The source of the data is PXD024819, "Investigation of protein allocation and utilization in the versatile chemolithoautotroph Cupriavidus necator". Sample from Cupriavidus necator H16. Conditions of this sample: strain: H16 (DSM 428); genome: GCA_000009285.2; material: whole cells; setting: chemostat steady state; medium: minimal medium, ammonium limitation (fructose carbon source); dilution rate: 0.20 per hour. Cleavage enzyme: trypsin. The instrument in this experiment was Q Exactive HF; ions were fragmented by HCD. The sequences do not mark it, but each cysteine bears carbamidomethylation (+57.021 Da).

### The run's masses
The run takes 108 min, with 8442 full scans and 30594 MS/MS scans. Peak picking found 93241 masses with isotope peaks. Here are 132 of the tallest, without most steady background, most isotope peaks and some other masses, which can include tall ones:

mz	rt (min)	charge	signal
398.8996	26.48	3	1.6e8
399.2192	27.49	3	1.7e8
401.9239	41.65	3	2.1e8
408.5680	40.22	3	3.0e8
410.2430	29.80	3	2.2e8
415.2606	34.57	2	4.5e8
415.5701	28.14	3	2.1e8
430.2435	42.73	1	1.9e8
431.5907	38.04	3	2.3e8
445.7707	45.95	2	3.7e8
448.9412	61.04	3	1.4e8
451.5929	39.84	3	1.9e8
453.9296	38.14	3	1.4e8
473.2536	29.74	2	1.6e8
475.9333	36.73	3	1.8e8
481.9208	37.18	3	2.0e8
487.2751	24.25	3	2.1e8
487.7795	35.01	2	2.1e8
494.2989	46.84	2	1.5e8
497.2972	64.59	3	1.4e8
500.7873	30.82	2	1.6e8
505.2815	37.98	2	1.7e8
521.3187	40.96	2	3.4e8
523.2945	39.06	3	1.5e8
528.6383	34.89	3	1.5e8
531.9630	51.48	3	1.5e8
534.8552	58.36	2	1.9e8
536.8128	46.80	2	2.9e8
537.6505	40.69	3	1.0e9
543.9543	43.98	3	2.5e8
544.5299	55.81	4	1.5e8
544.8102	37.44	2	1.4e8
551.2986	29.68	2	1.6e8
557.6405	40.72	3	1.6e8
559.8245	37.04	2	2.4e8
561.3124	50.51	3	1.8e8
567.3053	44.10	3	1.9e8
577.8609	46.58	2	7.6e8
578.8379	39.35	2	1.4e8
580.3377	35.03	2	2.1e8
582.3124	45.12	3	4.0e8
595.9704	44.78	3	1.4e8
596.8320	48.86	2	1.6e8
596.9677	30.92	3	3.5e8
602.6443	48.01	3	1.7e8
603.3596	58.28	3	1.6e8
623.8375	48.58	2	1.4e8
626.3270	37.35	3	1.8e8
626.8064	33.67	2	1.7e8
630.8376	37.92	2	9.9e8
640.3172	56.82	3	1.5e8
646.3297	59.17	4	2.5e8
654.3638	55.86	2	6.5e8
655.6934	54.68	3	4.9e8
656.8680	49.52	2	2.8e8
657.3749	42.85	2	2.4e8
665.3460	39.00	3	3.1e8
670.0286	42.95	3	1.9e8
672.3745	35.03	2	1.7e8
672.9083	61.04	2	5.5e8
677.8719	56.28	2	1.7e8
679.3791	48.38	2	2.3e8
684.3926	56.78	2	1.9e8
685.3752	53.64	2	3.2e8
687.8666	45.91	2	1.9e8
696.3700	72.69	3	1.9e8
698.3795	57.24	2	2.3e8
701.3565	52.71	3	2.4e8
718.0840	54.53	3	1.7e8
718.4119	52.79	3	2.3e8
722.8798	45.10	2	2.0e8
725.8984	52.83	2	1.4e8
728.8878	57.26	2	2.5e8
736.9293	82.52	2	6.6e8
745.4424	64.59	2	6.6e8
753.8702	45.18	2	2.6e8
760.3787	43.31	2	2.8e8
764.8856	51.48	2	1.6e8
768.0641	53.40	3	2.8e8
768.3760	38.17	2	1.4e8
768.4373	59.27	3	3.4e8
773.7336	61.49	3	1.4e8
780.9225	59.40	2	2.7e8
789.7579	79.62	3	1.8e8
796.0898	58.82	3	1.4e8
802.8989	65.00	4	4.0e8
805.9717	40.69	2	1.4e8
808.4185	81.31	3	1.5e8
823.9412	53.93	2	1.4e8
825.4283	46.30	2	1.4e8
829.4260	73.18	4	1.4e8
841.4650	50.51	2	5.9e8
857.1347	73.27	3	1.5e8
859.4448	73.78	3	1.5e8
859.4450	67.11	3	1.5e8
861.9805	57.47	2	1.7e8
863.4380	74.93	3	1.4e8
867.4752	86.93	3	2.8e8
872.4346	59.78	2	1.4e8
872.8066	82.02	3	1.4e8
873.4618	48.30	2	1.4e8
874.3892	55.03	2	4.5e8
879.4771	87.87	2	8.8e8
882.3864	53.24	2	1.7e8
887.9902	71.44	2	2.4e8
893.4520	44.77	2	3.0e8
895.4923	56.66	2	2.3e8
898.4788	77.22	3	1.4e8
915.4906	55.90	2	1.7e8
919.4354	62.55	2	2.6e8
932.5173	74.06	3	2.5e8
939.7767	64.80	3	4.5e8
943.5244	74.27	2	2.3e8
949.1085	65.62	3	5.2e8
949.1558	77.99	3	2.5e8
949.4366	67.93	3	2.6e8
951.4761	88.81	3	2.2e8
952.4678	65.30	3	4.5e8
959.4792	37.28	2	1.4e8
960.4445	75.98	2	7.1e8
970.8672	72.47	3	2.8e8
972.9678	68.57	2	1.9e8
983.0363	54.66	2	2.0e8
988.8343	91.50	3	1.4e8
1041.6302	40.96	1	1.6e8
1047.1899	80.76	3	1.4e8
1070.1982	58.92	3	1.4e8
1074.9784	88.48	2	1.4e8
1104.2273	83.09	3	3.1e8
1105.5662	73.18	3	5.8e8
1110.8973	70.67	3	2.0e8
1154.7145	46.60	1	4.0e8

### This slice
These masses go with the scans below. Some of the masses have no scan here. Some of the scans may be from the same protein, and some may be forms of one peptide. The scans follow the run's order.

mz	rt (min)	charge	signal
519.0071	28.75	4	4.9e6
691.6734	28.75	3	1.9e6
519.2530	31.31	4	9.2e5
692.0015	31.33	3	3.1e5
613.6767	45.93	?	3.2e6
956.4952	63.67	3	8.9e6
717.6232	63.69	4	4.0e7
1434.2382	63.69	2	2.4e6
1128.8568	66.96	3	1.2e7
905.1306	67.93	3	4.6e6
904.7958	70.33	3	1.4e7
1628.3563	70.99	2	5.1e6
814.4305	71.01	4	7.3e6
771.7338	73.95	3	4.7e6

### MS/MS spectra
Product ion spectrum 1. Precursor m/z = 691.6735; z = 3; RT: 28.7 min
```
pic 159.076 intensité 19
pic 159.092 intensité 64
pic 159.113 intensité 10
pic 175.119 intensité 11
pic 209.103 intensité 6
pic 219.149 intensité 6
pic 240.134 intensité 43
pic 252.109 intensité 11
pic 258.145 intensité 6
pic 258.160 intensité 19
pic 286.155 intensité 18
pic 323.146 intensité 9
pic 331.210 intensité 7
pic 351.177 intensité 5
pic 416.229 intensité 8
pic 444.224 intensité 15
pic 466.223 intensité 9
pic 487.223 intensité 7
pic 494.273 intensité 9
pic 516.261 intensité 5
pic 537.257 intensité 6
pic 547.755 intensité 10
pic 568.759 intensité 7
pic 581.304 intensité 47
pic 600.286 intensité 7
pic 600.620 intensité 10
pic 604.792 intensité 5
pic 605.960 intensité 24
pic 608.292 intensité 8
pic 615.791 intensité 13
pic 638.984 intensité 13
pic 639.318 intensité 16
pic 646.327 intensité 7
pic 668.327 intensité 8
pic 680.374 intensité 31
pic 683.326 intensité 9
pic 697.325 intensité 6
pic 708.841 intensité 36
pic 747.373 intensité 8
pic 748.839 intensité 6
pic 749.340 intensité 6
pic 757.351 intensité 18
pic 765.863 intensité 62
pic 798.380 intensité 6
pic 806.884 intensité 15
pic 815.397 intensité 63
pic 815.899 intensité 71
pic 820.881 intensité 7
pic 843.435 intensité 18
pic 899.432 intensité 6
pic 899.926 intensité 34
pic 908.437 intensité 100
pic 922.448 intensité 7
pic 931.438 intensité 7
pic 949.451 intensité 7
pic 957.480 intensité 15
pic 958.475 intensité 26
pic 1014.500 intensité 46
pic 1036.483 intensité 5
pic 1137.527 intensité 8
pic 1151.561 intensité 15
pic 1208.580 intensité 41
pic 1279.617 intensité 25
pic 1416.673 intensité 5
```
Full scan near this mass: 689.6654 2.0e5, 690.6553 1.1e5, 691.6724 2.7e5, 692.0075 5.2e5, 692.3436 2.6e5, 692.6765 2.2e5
Explained peaks:
y_16++: 908.437
y_15++ iso1: 815.899
Imm-W: 159.092
y_15++: 815.397
y_14++: 765.863
y_5: 581.304
y_9: 1014.500
b_3-H2O: 240.134
y_11: 1208.580
y_13++: 708.841
y_16-NH3++: 899.926
y_6: 680.374
y_12: 1279.617
y_16+++: 605.960
int VW-CO: 258.160
b_2: 159.076
int VW: 286.155
y_7: 843.435
y_14-NH3++: 757.351
y_17+++ iso1: 639.318
y_15-NH3++: 806.884
b_4: 444.224
y_10: 1151.561
y_8: 957.480
b_12++: 615.791
y_17+++: 638.984
int NH: 252.109
y_1: 175.119
y_4: 494.273
int NHA: 323.146
a_4: 416.229
y_3: 331.210
y_17-NH3++: 949.451
b_9: 922.448
b_3: 258.145
int HA: 209.103
y_16-H2O++: 899.432
int WVNH: 537.257
b_13++: 697.325
int VNH: 351.177
y_11++: 604.792
y_13: 1416.673
Leading candidate: ASVWVNHAGHGNYVSYGVR, almost certain
From: Transketolase, chromosomal (cbbTC, P21725) (or a close relative)

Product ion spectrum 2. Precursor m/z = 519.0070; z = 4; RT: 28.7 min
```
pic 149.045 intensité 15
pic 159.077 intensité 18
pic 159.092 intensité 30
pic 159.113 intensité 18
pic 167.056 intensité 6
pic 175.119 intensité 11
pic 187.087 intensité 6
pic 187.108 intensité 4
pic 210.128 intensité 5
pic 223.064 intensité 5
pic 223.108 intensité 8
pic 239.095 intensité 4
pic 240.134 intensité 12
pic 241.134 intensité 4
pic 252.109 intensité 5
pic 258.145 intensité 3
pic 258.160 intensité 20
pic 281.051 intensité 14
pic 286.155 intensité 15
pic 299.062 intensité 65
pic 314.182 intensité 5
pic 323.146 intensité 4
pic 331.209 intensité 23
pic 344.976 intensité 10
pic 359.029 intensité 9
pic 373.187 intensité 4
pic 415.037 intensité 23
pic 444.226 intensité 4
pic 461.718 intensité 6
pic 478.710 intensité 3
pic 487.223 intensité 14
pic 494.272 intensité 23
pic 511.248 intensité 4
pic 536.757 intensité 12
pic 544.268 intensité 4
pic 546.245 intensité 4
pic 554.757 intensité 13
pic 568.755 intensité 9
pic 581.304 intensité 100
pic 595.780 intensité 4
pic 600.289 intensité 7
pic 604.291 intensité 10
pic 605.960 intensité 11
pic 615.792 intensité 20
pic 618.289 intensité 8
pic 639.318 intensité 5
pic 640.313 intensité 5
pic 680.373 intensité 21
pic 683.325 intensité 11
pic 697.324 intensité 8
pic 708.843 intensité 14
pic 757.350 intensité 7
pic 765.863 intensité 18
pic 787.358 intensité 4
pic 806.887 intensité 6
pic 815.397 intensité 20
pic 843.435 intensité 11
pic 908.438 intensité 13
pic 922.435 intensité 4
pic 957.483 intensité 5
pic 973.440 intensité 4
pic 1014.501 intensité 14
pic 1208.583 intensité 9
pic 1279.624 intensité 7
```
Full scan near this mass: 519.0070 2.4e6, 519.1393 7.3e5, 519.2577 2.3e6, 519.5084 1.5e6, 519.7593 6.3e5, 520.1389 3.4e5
The same neutral mass as scan 1, in a different charge state and at about the same time. Recurring here: scan 1's y_9, y_11, y_12, y_13++, y_14++, y_15++, y_16++ and y_16+++.
Explained peaks:
y_5: 581.304
Imm-W: 159.092
y_3: 331.209
y_4: 494.272
y_6: 680.373
int VW-CO: 258.160
b_12++: 615.792
y_15++: 815.397
b_2: 159.077
y_14++: 765.863
int SV-CO: 159.113
int VW: 286.155
y_9: 1014.501
y_13++: 708.843
y_16++: 908.438
b_3-H2O: 240.134
y_16+++: 605.960
y_7: 843.435
y_1: 175.119
y_11: 1208.583
b_13++: 697.324
y_12: 1279.624
y_14-NH3++: 757.350
y_15-NH3++: 806.887
int NH: 252.109
y_12++: 640.313
y_8: 957.483
y_3-NH3: 314.182
b_4: 444.226
int SVW: 373.187
int NHA: 323.146
int SV: 187.108
b_3: 258.145
Leading candidate: ASVWVNHAGHGNYVSYGVR, almost certain
From: Transketolase, chromosomal (cbbTC, P21725) (or a close relative)

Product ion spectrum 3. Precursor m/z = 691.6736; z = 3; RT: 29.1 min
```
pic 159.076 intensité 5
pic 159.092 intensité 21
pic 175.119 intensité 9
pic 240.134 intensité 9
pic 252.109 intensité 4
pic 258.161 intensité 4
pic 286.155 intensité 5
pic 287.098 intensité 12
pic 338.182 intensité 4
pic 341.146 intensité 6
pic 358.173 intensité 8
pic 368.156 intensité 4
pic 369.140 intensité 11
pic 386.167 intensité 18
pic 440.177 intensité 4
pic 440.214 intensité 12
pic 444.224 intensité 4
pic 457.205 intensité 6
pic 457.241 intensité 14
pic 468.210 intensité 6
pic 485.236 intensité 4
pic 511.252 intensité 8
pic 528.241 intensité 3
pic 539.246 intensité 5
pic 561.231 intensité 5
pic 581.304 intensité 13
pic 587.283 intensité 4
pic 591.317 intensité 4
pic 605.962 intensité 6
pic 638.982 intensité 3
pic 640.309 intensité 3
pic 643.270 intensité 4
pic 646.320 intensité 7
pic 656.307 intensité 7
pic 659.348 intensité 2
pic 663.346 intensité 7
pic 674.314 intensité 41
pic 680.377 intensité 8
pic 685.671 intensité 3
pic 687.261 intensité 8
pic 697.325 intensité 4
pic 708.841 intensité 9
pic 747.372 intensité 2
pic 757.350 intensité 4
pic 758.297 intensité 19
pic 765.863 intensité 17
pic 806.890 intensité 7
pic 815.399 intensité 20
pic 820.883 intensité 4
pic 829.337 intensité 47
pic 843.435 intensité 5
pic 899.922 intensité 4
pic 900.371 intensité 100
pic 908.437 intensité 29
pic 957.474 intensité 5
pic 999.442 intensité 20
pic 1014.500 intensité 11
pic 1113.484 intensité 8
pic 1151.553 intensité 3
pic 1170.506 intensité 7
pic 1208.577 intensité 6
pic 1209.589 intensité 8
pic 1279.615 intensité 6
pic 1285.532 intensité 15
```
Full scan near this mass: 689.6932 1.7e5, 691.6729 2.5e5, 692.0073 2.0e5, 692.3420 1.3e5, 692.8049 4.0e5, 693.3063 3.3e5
The same neutral mass as scan 2, at another charge and at about the same time. The peaks in common include that scan's y_11, y_12, y_12++, y_13++, y_14++, y_15++, y_16++ and y_16+++.
Explained peaks:
y_16++: 908.437
Imm-W: 159.092
y_15++: 815.399
y_14++: 765.863
y_5: 581.304
y_9: 1014.500
b_3-H2O: 240.134
y_1: 175.119
y_13++: 708.841
y_11 iso1: 1209.589
y_6: 680.377
y_15-NH3++: 806.890
y_6-NH3: 663.346
y_16+++: 605.962
y_11: 1208.577
y_12: 1279.615
b_2: 159.076
y_7: 843.435
y_8: 957.474
b_4: 444.224
int GHG: 252.109
y_14-NH3++: 757.350
y_16-NH3++: 899.922
b_13++: 697.325
y_10: 1151.553
y_12++: 640.309
prec-H2O+++: 685.671
y_17+++: 638.982
Leading candidate: ASVWVNHAGHGNYVSYGVR, almost certain
From: Transketolase, chromosomal (cbbTC, P21725) (or a close relative)

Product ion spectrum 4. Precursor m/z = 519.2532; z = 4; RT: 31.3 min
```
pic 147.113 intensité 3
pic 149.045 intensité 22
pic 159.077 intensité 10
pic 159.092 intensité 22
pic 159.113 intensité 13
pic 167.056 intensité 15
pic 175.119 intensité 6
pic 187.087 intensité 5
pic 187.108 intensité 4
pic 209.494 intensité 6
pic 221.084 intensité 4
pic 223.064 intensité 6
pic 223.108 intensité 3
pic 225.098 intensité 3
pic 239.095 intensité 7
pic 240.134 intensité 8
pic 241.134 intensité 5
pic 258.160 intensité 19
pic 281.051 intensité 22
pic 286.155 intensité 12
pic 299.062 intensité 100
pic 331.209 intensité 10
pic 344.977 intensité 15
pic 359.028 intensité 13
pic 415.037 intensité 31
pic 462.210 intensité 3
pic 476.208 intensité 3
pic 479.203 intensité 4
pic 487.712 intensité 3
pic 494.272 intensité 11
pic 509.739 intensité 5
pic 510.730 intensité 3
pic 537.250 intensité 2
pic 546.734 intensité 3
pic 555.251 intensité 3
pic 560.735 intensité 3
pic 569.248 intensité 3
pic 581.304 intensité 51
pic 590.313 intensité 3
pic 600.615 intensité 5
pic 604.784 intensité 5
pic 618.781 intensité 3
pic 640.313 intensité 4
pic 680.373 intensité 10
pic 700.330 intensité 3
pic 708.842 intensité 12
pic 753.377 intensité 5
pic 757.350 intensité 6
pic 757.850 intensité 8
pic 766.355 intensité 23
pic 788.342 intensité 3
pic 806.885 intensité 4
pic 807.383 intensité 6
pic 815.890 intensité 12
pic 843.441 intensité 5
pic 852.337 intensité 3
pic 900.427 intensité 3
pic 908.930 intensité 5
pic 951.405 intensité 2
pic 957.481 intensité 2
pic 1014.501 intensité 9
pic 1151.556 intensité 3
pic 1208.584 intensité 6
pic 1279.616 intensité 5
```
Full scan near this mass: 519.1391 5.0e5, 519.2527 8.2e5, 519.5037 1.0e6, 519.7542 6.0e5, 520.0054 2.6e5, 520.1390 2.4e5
Compared with scan 3, the neutral mass is about 0.98 Da heavier. Shared peaks include scan 3's y_7, y_8, y_9, y_10, y_11, y_12, y_12++ and y_13++. Moved by the same mass, divided by the ion's charge: scan 3's y_14++ to 766.355, y_15++ to 815.890, y_16++ to 908.930.
Explained peaks:
y_5: 581.304
y_14++: 766.355
Imm-W: 159.092
int VW-CO: 258.160
int SV-CO: 159.113
int VW: 286.155
y_15++: 815.890
y_13++: 708.842
y_4: 494.272
b_2: 159.077
y_6: 680.373
y_3: 331.209
y_9: 1014.501
b_3-H2O: 240.134
y_14-NH3++: 757.850
y_1: 175.119
y_11: 1208.584
y_14-H2O++: 757.350
y_15-NH3++: 807.383
y_16++: 908.930
y_12: 1279.616
y_7: 843.441
y_12++: 640.313
y_15-H2O++: 806.885
int SV: 187.108
y_13-NH3++: 700.330
y_10: 1151.556
y_8: 957.481
Leading candidate: ASVWVN[Deamidated]HAGHGNYVSYGVR, almost certain
From: Transketolase, chromosomal (cbbTC, P21725) (or a close relative)

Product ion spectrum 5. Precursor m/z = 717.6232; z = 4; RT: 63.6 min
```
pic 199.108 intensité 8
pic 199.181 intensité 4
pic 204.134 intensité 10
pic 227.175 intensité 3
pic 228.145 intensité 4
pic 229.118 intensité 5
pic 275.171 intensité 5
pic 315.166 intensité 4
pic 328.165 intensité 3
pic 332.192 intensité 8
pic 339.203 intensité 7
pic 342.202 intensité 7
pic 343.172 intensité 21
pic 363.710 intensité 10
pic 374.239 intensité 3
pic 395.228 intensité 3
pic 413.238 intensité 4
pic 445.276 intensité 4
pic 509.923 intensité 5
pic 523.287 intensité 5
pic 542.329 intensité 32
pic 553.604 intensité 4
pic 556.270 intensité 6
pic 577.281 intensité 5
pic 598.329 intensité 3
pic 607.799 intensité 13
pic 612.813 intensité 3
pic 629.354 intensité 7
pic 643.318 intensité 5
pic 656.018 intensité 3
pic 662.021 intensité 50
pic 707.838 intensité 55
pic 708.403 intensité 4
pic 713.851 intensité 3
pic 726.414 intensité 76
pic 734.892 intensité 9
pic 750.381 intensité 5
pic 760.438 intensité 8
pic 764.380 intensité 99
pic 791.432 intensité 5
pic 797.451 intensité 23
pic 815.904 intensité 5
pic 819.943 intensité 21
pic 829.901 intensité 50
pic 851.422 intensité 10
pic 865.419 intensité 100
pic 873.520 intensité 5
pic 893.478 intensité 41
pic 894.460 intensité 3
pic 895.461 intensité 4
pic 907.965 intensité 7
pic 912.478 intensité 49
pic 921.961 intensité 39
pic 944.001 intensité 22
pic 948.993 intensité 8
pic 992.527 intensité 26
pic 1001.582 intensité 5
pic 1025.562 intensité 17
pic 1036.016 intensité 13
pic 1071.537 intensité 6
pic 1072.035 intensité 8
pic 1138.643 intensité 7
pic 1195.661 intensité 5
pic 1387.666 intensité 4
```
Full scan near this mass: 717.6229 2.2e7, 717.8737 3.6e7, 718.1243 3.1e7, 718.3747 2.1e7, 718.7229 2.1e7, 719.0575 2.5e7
Explained peaks:
b_16++: 865.419
b_14++: 764.380
y_7: 726.414
b_13++: 707.838
b_15++: 829.901
y_9: 912.478
b_17++: 921.961
y_5: 542.329
y_8: 797.451
b_3: 343.172
y_10: 1025.562
b_19++: 1036.016
b_11++: 607.799
y_7++: 363.710
y_2: 204.134
b_20++ iso1: 1072.035
y_3: 332.192
y_11: 1138.643
int LLD: 342.202
int PLQ: 339.203
b_20++: 1071.537
b_16+++: 577.281
b_14+++: 509.923
int PSPLQ: 523.287
int LD: 229.118
b_12++: 643.318
b_2: 228.145
y_4: 445.276
y_7-H2O: 708.403
int ALLD: 413.238
y_3-NH3: 315.166
b_15+++: 553.604
int LL-CO: 199.181
y_9-H2O: 894.460
int LL: 227.175
int PSPL: 395.228
Leading candidate: RADGRLPEGFDAELMALLDAPSPLQGK, almost certain
From: Transketolase, chromosomal (cbbTC, P21725) (or a close relative)

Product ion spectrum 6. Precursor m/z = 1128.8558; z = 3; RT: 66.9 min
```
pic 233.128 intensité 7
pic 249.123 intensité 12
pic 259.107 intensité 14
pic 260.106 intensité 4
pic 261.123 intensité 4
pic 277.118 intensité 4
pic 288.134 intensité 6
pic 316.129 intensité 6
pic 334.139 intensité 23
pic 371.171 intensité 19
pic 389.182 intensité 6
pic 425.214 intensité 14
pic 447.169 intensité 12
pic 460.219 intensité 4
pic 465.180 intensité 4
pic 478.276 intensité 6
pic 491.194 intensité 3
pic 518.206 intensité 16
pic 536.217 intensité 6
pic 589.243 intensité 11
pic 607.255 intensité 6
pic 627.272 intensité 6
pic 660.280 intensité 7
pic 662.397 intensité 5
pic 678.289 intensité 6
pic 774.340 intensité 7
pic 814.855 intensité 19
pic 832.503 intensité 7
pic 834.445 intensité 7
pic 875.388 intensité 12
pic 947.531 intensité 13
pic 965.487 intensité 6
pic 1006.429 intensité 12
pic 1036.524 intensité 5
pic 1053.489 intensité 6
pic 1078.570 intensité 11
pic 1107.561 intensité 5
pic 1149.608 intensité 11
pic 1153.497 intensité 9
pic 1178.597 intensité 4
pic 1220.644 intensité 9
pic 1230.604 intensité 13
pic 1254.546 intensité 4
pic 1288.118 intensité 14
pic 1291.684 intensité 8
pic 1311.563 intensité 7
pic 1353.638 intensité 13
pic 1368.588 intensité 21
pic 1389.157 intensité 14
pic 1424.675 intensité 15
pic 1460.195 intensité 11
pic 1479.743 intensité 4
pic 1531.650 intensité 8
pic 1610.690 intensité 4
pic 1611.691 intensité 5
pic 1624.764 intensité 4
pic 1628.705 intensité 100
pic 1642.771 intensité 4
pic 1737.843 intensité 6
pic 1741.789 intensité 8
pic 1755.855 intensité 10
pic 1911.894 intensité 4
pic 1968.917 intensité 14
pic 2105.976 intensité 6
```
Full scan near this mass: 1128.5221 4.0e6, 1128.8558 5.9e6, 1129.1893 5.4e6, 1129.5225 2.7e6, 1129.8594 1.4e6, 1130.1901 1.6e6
Explained peaks:
y_14: 1628.705
b_3: 334.139
y_12: 1368.588
y_14++: 814.855
b_5-H2O: 518.206
y_27++: 1424.675
y_26++: 1389.157
y_3: 425.214
b_2-H2O: 259.107
y_18: 1968.917
y_24++: 1288.118
y_23++: 1230.604
y_25++: 1353.638
y_7: 875.388
a_2: 249.123
b_4-H2O: 447.169
y_8: 1006.429
b_6-H2O: 589.243
y_28++: 1460.195
b_18: 1755.855
y_9: 1153.497
y_15: 1741.789
y_13: 1531.650
int PY-CO: 233.128
y_11: 1311.563
y_6: 774.340
b_7-H2O: 660.280
y_19: 2105.976
y_19++: 1053.489
y_5: 627.272
b_7: 678.289
b_6: 607.255
b_3-H2O: 316.129
b_18-H2O: 1737.843
b_5: 536.217
y_14-H2O iso1: 1611.691
y_10: 1254.546
int GMA: 260.106
y_17: 1911.894
b_17: 1642.771
b_4: 465.180
y_14-H2O: 1610.690
b_17-H2O: 1624.764
int PY: 261.123
b_2: 277.118
Leading candidate: EFGMAAAMN[Deamidated]GIALHGGLIPYGGTFMTFSDYSR as its M+1 isotope, highly likely
From: Transketolase, chromosomal (cbbTC, P21725)

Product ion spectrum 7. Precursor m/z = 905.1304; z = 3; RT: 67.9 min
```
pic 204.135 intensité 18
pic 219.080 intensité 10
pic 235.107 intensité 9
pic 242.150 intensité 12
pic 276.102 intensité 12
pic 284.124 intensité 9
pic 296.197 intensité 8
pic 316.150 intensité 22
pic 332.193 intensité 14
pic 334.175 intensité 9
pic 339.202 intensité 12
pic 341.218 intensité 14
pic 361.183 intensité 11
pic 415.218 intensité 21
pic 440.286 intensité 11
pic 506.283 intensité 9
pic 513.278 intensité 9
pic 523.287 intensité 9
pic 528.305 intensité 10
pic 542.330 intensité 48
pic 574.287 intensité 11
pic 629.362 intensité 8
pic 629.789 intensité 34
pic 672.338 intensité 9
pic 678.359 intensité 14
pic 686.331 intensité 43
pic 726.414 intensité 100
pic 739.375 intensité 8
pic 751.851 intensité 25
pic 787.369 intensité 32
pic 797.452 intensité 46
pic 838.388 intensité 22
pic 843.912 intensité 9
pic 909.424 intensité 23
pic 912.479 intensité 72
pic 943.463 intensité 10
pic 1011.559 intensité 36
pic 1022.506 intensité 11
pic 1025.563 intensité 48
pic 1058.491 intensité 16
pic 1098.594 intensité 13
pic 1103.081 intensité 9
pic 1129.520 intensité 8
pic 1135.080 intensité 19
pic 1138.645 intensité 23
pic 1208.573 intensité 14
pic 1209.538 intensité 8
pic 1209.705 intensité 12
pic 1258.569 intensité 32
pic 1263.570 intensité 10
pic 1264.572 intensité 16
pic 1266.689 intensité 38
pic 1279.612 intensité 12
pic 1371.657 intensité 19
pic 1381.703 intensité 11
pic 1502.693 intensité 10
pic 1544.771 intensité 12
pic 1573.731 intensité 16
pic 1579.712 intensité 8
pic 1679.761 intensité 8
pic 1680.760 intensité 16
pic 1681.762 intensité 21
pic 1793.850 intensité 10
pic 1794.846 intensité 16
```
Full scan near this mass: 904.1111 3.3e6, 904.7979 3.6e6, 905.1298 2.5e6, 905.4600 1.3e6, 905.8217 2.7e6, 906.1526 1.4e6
Explained peaks:
y_7: 726.414
y_9: 912.479
y_10: 1025.563
y_5: 542.330
y_8: 797.452
b_13++: 686.331
b_12++: 629.789
b_15++: 787.369
b_12: 1258.569
b_14++: 751.851
y_11: 1138.645
b_13: 1371.657
y_2: 204.135
b_15: 1573.731
b_10: 1058.491
y_3: 332.193
int LQ: 242.150
int PLQ: 339.202
b_7-H2O++: 361.183
b_14: 1502.693
b_9: 943.463
b_5: 513.278
int PSPLQ: 523.287
int PEG: 284.124
b_16++: 843.912
y_6: 629.362
b_7: 739.375
b_11: 1129.520
Leading candidate: ADGRLPEGFDAELMALLDAPSPLQGK as its M+2 isotope, almost certain
From: Transketolase, chromosomal (cbbTC, P21725) (or a close relative)

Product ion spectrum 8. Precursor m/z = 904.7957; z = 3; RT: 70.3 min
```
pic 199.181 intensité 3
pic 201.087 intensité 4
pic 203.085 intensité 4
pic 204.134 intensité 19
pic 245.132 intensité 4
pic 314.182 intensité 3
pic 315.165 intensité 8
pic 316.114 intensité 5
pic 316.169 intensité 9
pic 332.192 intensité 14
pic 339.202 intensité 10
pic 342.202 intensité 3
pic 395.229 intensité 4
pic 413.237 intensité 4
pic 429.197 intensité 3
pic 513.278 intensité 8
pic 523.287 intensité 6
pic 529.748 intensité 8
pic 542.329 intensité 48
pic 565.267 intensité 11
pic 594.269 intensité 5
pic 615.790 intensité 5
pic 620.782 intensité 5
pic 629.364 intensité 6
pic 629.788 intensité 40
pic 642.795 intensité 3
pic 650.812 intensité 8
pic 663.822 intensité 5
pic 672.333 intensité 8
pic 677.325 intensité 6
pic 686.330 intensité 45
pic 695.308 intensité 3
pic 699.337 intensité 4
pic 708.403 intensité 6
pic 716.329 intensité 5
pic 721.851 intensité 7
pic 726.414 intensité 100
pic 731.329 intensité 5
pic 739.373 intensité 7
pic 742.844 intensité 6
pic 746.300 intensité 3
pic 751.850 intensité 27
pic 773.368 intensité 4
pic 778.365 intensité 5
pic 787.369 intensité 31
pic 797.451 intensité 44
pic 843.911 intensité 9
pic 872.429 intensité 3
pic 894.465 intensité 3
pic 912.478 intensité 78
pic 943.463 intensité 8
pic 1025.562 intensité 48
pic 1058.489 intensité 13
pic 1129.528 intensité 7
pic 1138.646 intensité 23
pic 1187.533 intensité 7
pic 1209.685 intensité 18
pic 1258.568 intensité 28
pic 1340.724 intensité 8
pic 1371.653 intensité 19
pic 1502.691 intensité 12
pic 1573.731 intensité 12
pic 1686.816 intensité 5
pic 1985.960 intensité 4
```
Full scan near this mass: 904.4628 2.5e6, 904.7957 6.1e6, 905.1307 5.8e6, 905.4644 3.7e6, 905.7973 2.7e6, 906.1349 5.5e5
Explained peaks:
y_7: 726.414
y_9: 912.478
y_10: 1025.562
y_5: 542.329
b_13++: 686.330
y_8: 797.451
b_12++: 629.788
b_15++: 787.369
b_12: 1258.568
b_14++: 751.850
y_11: 1138.646
b_13: 1371.653
y_2: 204.134
y_12: 1209.685
y_3: 332.192
b_10: 1058.489
b_14: 1502.691
b_15: 1573.731
b_11++: 565.267
int PLQ: 339.202
b_16++: 843.911
int LMA: 316.169
b_10++: 529.748
b_9: 943.463
y_13: 1340.724
y_3-NH3: 315.165
b_5: 513.278
b_7: 739.373
b_11: 1129.528
int PSPLQ: 523.287
y_6: 629.364
b_13-H2O++: 677.325
b_14-H2O++: 742.844
y_7-H2O: 708.403
b_12-H2O++: 620.782
int DAE: 316.114
b_16: 1686.816
b_15-H2O++: 778.365
int PSPL: 395.229
int AE: 201.087
int MA: 203.085
b_19: 1985.960
int ALLD: 413.237
int LM: 245.132
int LLD: 342.202
int DAEL: 429.197
y_3-H2O: 314.182
y_9-H2O: 894.465
Leading candidate: ADGRLPEGFDAELMALLDAPSPLQGK as its M+1 isotope, almost certain
From: Transketolase, chromosomal (cbbTC, P21725) (or a close relative)

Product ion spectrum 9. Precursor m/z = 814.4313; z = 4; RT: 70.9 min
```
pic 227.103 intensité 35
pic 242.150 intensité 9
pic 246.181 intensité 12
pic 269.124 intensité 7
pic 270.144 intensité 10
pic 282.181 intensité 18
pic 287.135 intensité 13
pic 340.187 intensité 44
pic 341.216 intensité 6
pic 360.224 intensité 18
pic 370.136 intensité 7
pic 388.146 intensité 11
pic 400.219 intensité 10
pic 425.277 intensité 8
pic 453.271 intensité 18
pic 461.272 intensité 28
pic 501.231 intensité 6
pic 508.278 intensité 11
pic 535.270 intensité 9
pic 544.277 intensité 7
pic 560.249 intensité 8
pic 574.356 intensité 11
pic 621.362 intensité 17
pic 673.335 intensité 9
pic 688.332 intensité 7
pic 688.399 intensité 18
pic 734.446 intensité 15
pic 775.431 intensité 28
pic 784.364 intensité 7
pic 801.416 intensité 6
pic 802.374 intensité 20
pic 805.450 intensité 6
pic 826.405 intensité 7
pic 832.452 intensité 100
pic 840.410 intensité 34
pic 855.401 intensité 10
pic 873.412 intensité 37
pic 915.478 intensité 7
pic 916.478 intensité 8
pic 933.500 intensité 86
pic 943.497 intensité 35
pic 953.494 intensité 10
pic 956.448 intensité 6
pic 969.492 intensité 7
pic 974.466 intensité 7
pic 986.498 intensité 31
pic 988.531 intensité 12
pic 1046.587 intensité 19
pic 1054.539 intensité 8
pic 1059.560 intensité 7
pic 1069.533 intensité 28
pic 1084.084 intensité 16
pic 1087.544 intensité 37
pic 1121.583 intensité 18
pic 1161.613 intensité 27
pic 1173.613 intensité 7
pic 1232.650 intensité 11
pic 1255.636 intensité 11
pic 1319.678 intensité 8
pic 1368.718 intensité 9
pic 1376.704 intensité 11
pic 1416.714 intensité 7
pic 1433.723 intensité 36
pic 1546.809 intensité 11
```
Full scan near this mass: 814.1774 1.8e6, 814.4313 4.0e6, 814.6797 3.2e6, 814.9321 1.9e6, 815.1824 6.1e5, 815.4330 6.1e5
Explained peaks:
y_8: 832.452
y_9: 933.500
int LPE: 340.187
b_10: 1087.544
b_8: 873.412
y_15: 1433.723
int PE: 227.103
y_19++: 943.497
b_9: 986.498
b_10-H2O: 1069.533
y_4: 461.272
y_7: 775.431
y_11: 1161.613
b_7: 802.374
y_10: 1046.587
int LPEL: 453.271
int PAL: 282.181
y_3: 360.224
y_6: 688.399
int PALPEL: 621.362
y_22++: 1084.084
b_3: 287.135
y_2: 246.181
y_14: 1376.704
y_5: 574.356
y_16: 1546.809
int PALPE: 508.278
y_12: 1232.650
b_12: 1255.636
b_8-H2O: 855.401
b_4: 400.219
int TPA: 270.144
b_6: 673.335
b_13: 1368.718
int QL: 242.150
y_9-NH3: 916.478
y_13: 1319.678
b_5: 560.249
b_3-H2O: 269.124
b_7-H2O: 784.364
int LLGG: 341.216
Leading candidate: ASQLCLEALTPALPELLGGSADLTGSNLTNVK as its M+1 isotope, almost certain
From: Transketolase, chromosomal (cbbTC, P21725) (or a close relative)

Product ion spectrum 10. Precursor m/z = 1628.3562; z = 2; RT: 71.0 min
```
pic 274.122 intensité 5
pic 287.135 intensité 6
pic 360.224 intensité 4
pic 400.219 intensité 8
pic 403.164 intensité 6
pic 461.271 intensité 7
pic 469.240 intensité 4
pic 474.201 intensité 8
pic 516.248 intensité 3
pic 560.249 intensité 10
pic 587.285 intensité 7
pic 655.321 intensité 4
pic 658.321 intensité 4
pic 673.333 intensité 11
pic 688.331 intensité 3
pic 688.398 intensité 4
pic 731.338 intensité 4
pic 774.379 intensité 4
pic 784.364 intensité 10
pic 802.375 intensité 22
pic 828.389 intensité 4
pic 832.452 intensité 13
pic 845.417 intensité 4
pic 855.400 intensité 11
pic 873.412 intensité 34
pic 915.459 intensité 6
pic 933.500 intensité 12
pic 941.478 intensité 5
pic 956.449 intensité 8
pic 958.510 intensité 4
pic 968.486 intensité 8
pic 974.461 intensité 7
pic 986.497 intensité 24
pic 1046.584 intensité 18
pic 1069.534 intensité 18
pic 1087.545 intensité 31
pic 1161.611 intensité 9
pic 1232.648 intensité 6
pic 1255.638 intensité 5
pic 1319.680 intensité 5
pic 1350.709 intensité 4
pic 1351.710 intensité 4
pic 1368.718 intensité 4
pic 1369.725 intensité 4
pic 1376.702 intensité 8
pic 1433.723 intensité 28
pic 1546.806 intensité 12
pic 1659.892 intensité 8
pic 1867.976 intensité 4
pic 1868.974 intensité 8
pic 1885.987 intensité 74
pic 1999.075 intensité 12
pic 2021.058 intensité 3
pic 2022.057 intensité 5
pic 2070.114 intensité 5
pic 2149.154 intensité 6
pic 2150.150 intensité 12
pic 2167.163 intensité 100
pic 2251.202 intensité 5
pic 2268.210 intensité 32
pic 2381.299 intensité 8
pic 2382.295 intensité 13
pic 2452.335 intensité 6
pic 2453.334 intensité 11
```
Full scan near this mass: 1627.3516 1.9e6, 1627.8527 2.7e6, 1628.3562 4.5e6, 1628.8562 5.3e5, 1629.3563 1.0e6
Explained peaks:
y_22: 2167.163
y_19: 1885.987
b_8: 873.412
y_23: 2268.210
b_10: 1087.545
y_15: 1433.723
b_9: 986.497
b_7: 802.375
y_10: 1046.584
b_10-H2O: 1069.534
y_24 iso1: 2382.295
y_8: 832.452
y_20: 1999.075
y_9: 933.500
y_16: 1546.806
y_22-NH3: 2150.150
y_25 iso1: 2453.334
b_6: 673.333
b_8-H2O: 855.400
b_7-H2O: 784.364
b_5: 560.249
y_11: 1161.611
b_4: 400.219
y_14: 1376.702
int CLEA: 474.201
y_19-NH3: 1868.974
y_24: 2381.299
y_17: 1659.892
b_9-H2O: 968.486
y_4: 461.271
int CLE: 403.164
y_25: 2452.335
y_22-H2O: 2149.154
y_12: 1232.648
b_3: 287.135
int LC: 274.122
y_13: 1319.680
b_12: 1255.638
b_20: 2022.057
y_21: 2070.114
y_3: 360.224
y_6: 688.398
b_13 iso1: 1369.725
a_8: 845.417
b_13: 1368.718
b_13-H2O iso1: 1351.710
b_13-H2O: 1350.709
a_7: 774.379
y_19-H2O: 1867.976
b_6-H2O: 655.321
int LCLE: 516.248
Leading candidate: ASQLCLEALTPALPELLGGSADLTGSNLTNVK as its M+2 isotope, almost certain
From: Transketolase, chromosomal (cbbTC, P21725) (or a close relative)

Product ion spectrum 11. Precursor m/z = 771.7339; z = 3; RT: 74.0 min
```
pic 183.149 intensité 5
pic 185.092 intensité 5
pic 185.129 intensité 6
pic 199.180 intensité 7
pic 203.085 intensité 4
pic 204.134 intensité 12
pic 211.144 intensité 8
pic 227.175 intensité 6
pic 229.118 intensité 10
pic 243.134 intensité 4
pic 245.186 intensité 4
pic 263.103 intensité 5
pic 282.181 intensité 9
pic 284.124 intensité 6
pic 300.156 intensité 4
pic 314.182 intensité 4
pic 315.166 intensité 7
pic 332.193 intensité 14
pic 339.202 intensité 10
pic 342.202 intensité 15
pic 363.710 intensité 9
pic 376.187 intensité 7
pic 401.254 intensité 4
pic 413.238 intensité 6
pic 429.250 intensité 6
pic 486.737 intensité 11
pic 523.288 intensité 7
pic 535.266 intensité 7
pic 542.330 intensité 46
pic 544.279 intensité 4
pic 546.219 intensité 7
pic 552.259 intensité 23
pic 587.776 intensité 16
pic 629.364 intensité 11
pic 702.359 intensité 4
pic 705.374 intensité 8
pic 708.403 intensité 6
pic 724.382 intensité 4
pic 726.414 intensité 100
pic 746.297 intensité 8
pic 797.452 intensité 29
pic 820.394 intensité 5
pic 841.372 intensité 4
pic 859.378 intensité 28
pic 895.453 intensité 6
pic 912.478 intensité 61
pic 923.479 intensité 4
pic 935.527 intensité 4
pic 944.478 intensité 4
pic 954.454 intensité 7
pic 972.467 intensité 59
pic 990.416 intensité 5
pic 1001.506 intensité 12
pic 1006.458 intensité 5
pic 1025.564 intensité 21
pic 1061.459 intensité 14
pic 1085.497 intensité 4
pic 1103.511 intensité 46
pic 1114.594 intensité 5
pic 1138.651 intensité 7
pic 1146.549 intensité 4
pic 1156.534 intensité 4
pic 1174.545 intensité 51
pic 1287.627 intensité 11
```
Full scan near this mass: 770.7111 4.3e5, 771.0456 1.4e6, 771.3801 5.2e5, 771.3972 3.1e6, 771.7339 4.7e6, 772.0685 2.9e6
Explained peaks:
y_7: 726.414
y_9: 912.478
b_9: 972.467
b_11: 1174.545
y_5: 542.330
b_10: 1103.511
y_8: 797.452
b_8: 859.378
y_10: 1025.564
int LLD: 342.202
y_3: 332.193
y_2: 204.134
y_6: 629.364
b_12: 1287.627
int PLQ: 339.202
int LD: 229.118
y_7++: 363.710
b_2: 211.144
int LL-CO: 199.180
int PSPLQ: 523.288
y_11: 1138.651
int PEGFD: 546.219
b_9-H2O: 954.454
y_3-NH3: 315.166
y_9-NH3: 895.453
int LMAL: 429.250
int ALLD: 413.238
int AL: 185.129
y_7-H2O: 708.403
int PEG: 284.124
int LL: 227.175
int PS: 185.092
a_2: 183.149
int FD: 263.103
b_11-H2O: 1156.534
b_5: 544.279
b_10-H2O: 1085.497
int MA: 203.085
int LDA: 300.156
a_11: 1146.549
a_9: 944.478
int EL: 243.134
y_3-H2O: 314.182
b_8-H2O: 841.372
Leading candidate: LPEGFDAELMALLDAPSPLQGK as its M+1 isotope, almost certain
From: Transketolase, chromosomal (cbbTC, P21725) (or a close relative)

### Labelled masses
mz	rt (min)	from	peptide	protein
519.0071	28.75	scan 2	ASVWVNHAGHGNYVSYGVR	cbbTC (or a close relative)
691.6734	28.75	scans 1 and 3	ASVWVNHAGHGNYVSYGVR	cbbTC (or a close relative)
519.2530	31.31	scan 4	ASVWVN[Deamidated]HAGHGNYVSYGVR	cbbTC (or a close relative)
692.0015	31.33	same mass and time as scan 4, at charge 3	ASVWVN[Deamidated]HAGHGNYVSYGVR	cbbTC (or a close relative)
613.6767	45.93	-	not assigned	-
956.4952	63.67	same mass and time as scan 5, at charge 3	RADGRLPEGFDAELMALLDAPSPLQGK	cbbTC (or a close relative)
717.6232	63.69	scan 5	RADGRLPEGFDAELMALLDAPSPLQGK	cbbTC (or a close relative)
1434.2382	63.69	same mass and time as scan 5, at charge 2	RADGRLPEGFDAELMALLDAPSPLQGK	cbbTC (or a close relative)
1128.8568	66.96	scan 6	EFGMAAAMN[Deamidated]GIALHGGLIPYGGTFMTFSDYSR as its M+1 isotope	cbbTC
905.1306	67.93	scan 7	ADGRLPEGFDAELMALLDAPSPLQGK as its M+2 isotope	cbbTC (or a close relative)
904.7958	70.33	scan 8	ADGRLPEGFDAELMALLDAPSPLQGK as its M+1 isotope	cbbTC (or a close relative)
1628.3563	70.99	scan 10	ASQLCLEALTPALPELLGGSADLTGSNLTNVK as its M+2 isotope	cbbTC (or a close relative)
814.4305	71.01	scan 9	ASQLCLEALTPALPELLGGSADLTGSNLTNVK as its M+1 isotope	cbbTC (or a close relative)
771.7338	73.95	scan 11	LPEGFDAELMALLDAPSPLQGK as its M+1 isotope	cbbTC (or a close relative)

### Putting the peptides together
- Scans 1, 2, 3, 4, 5, 6, 7, 8, 9, 10 and 11: 6 peptides of Transketolase, chromosomal (cbbTC, P21725). These scans cover residues 334-360 and 366-448 of its 670 residues. 5 of the peptides could also come from a close relative.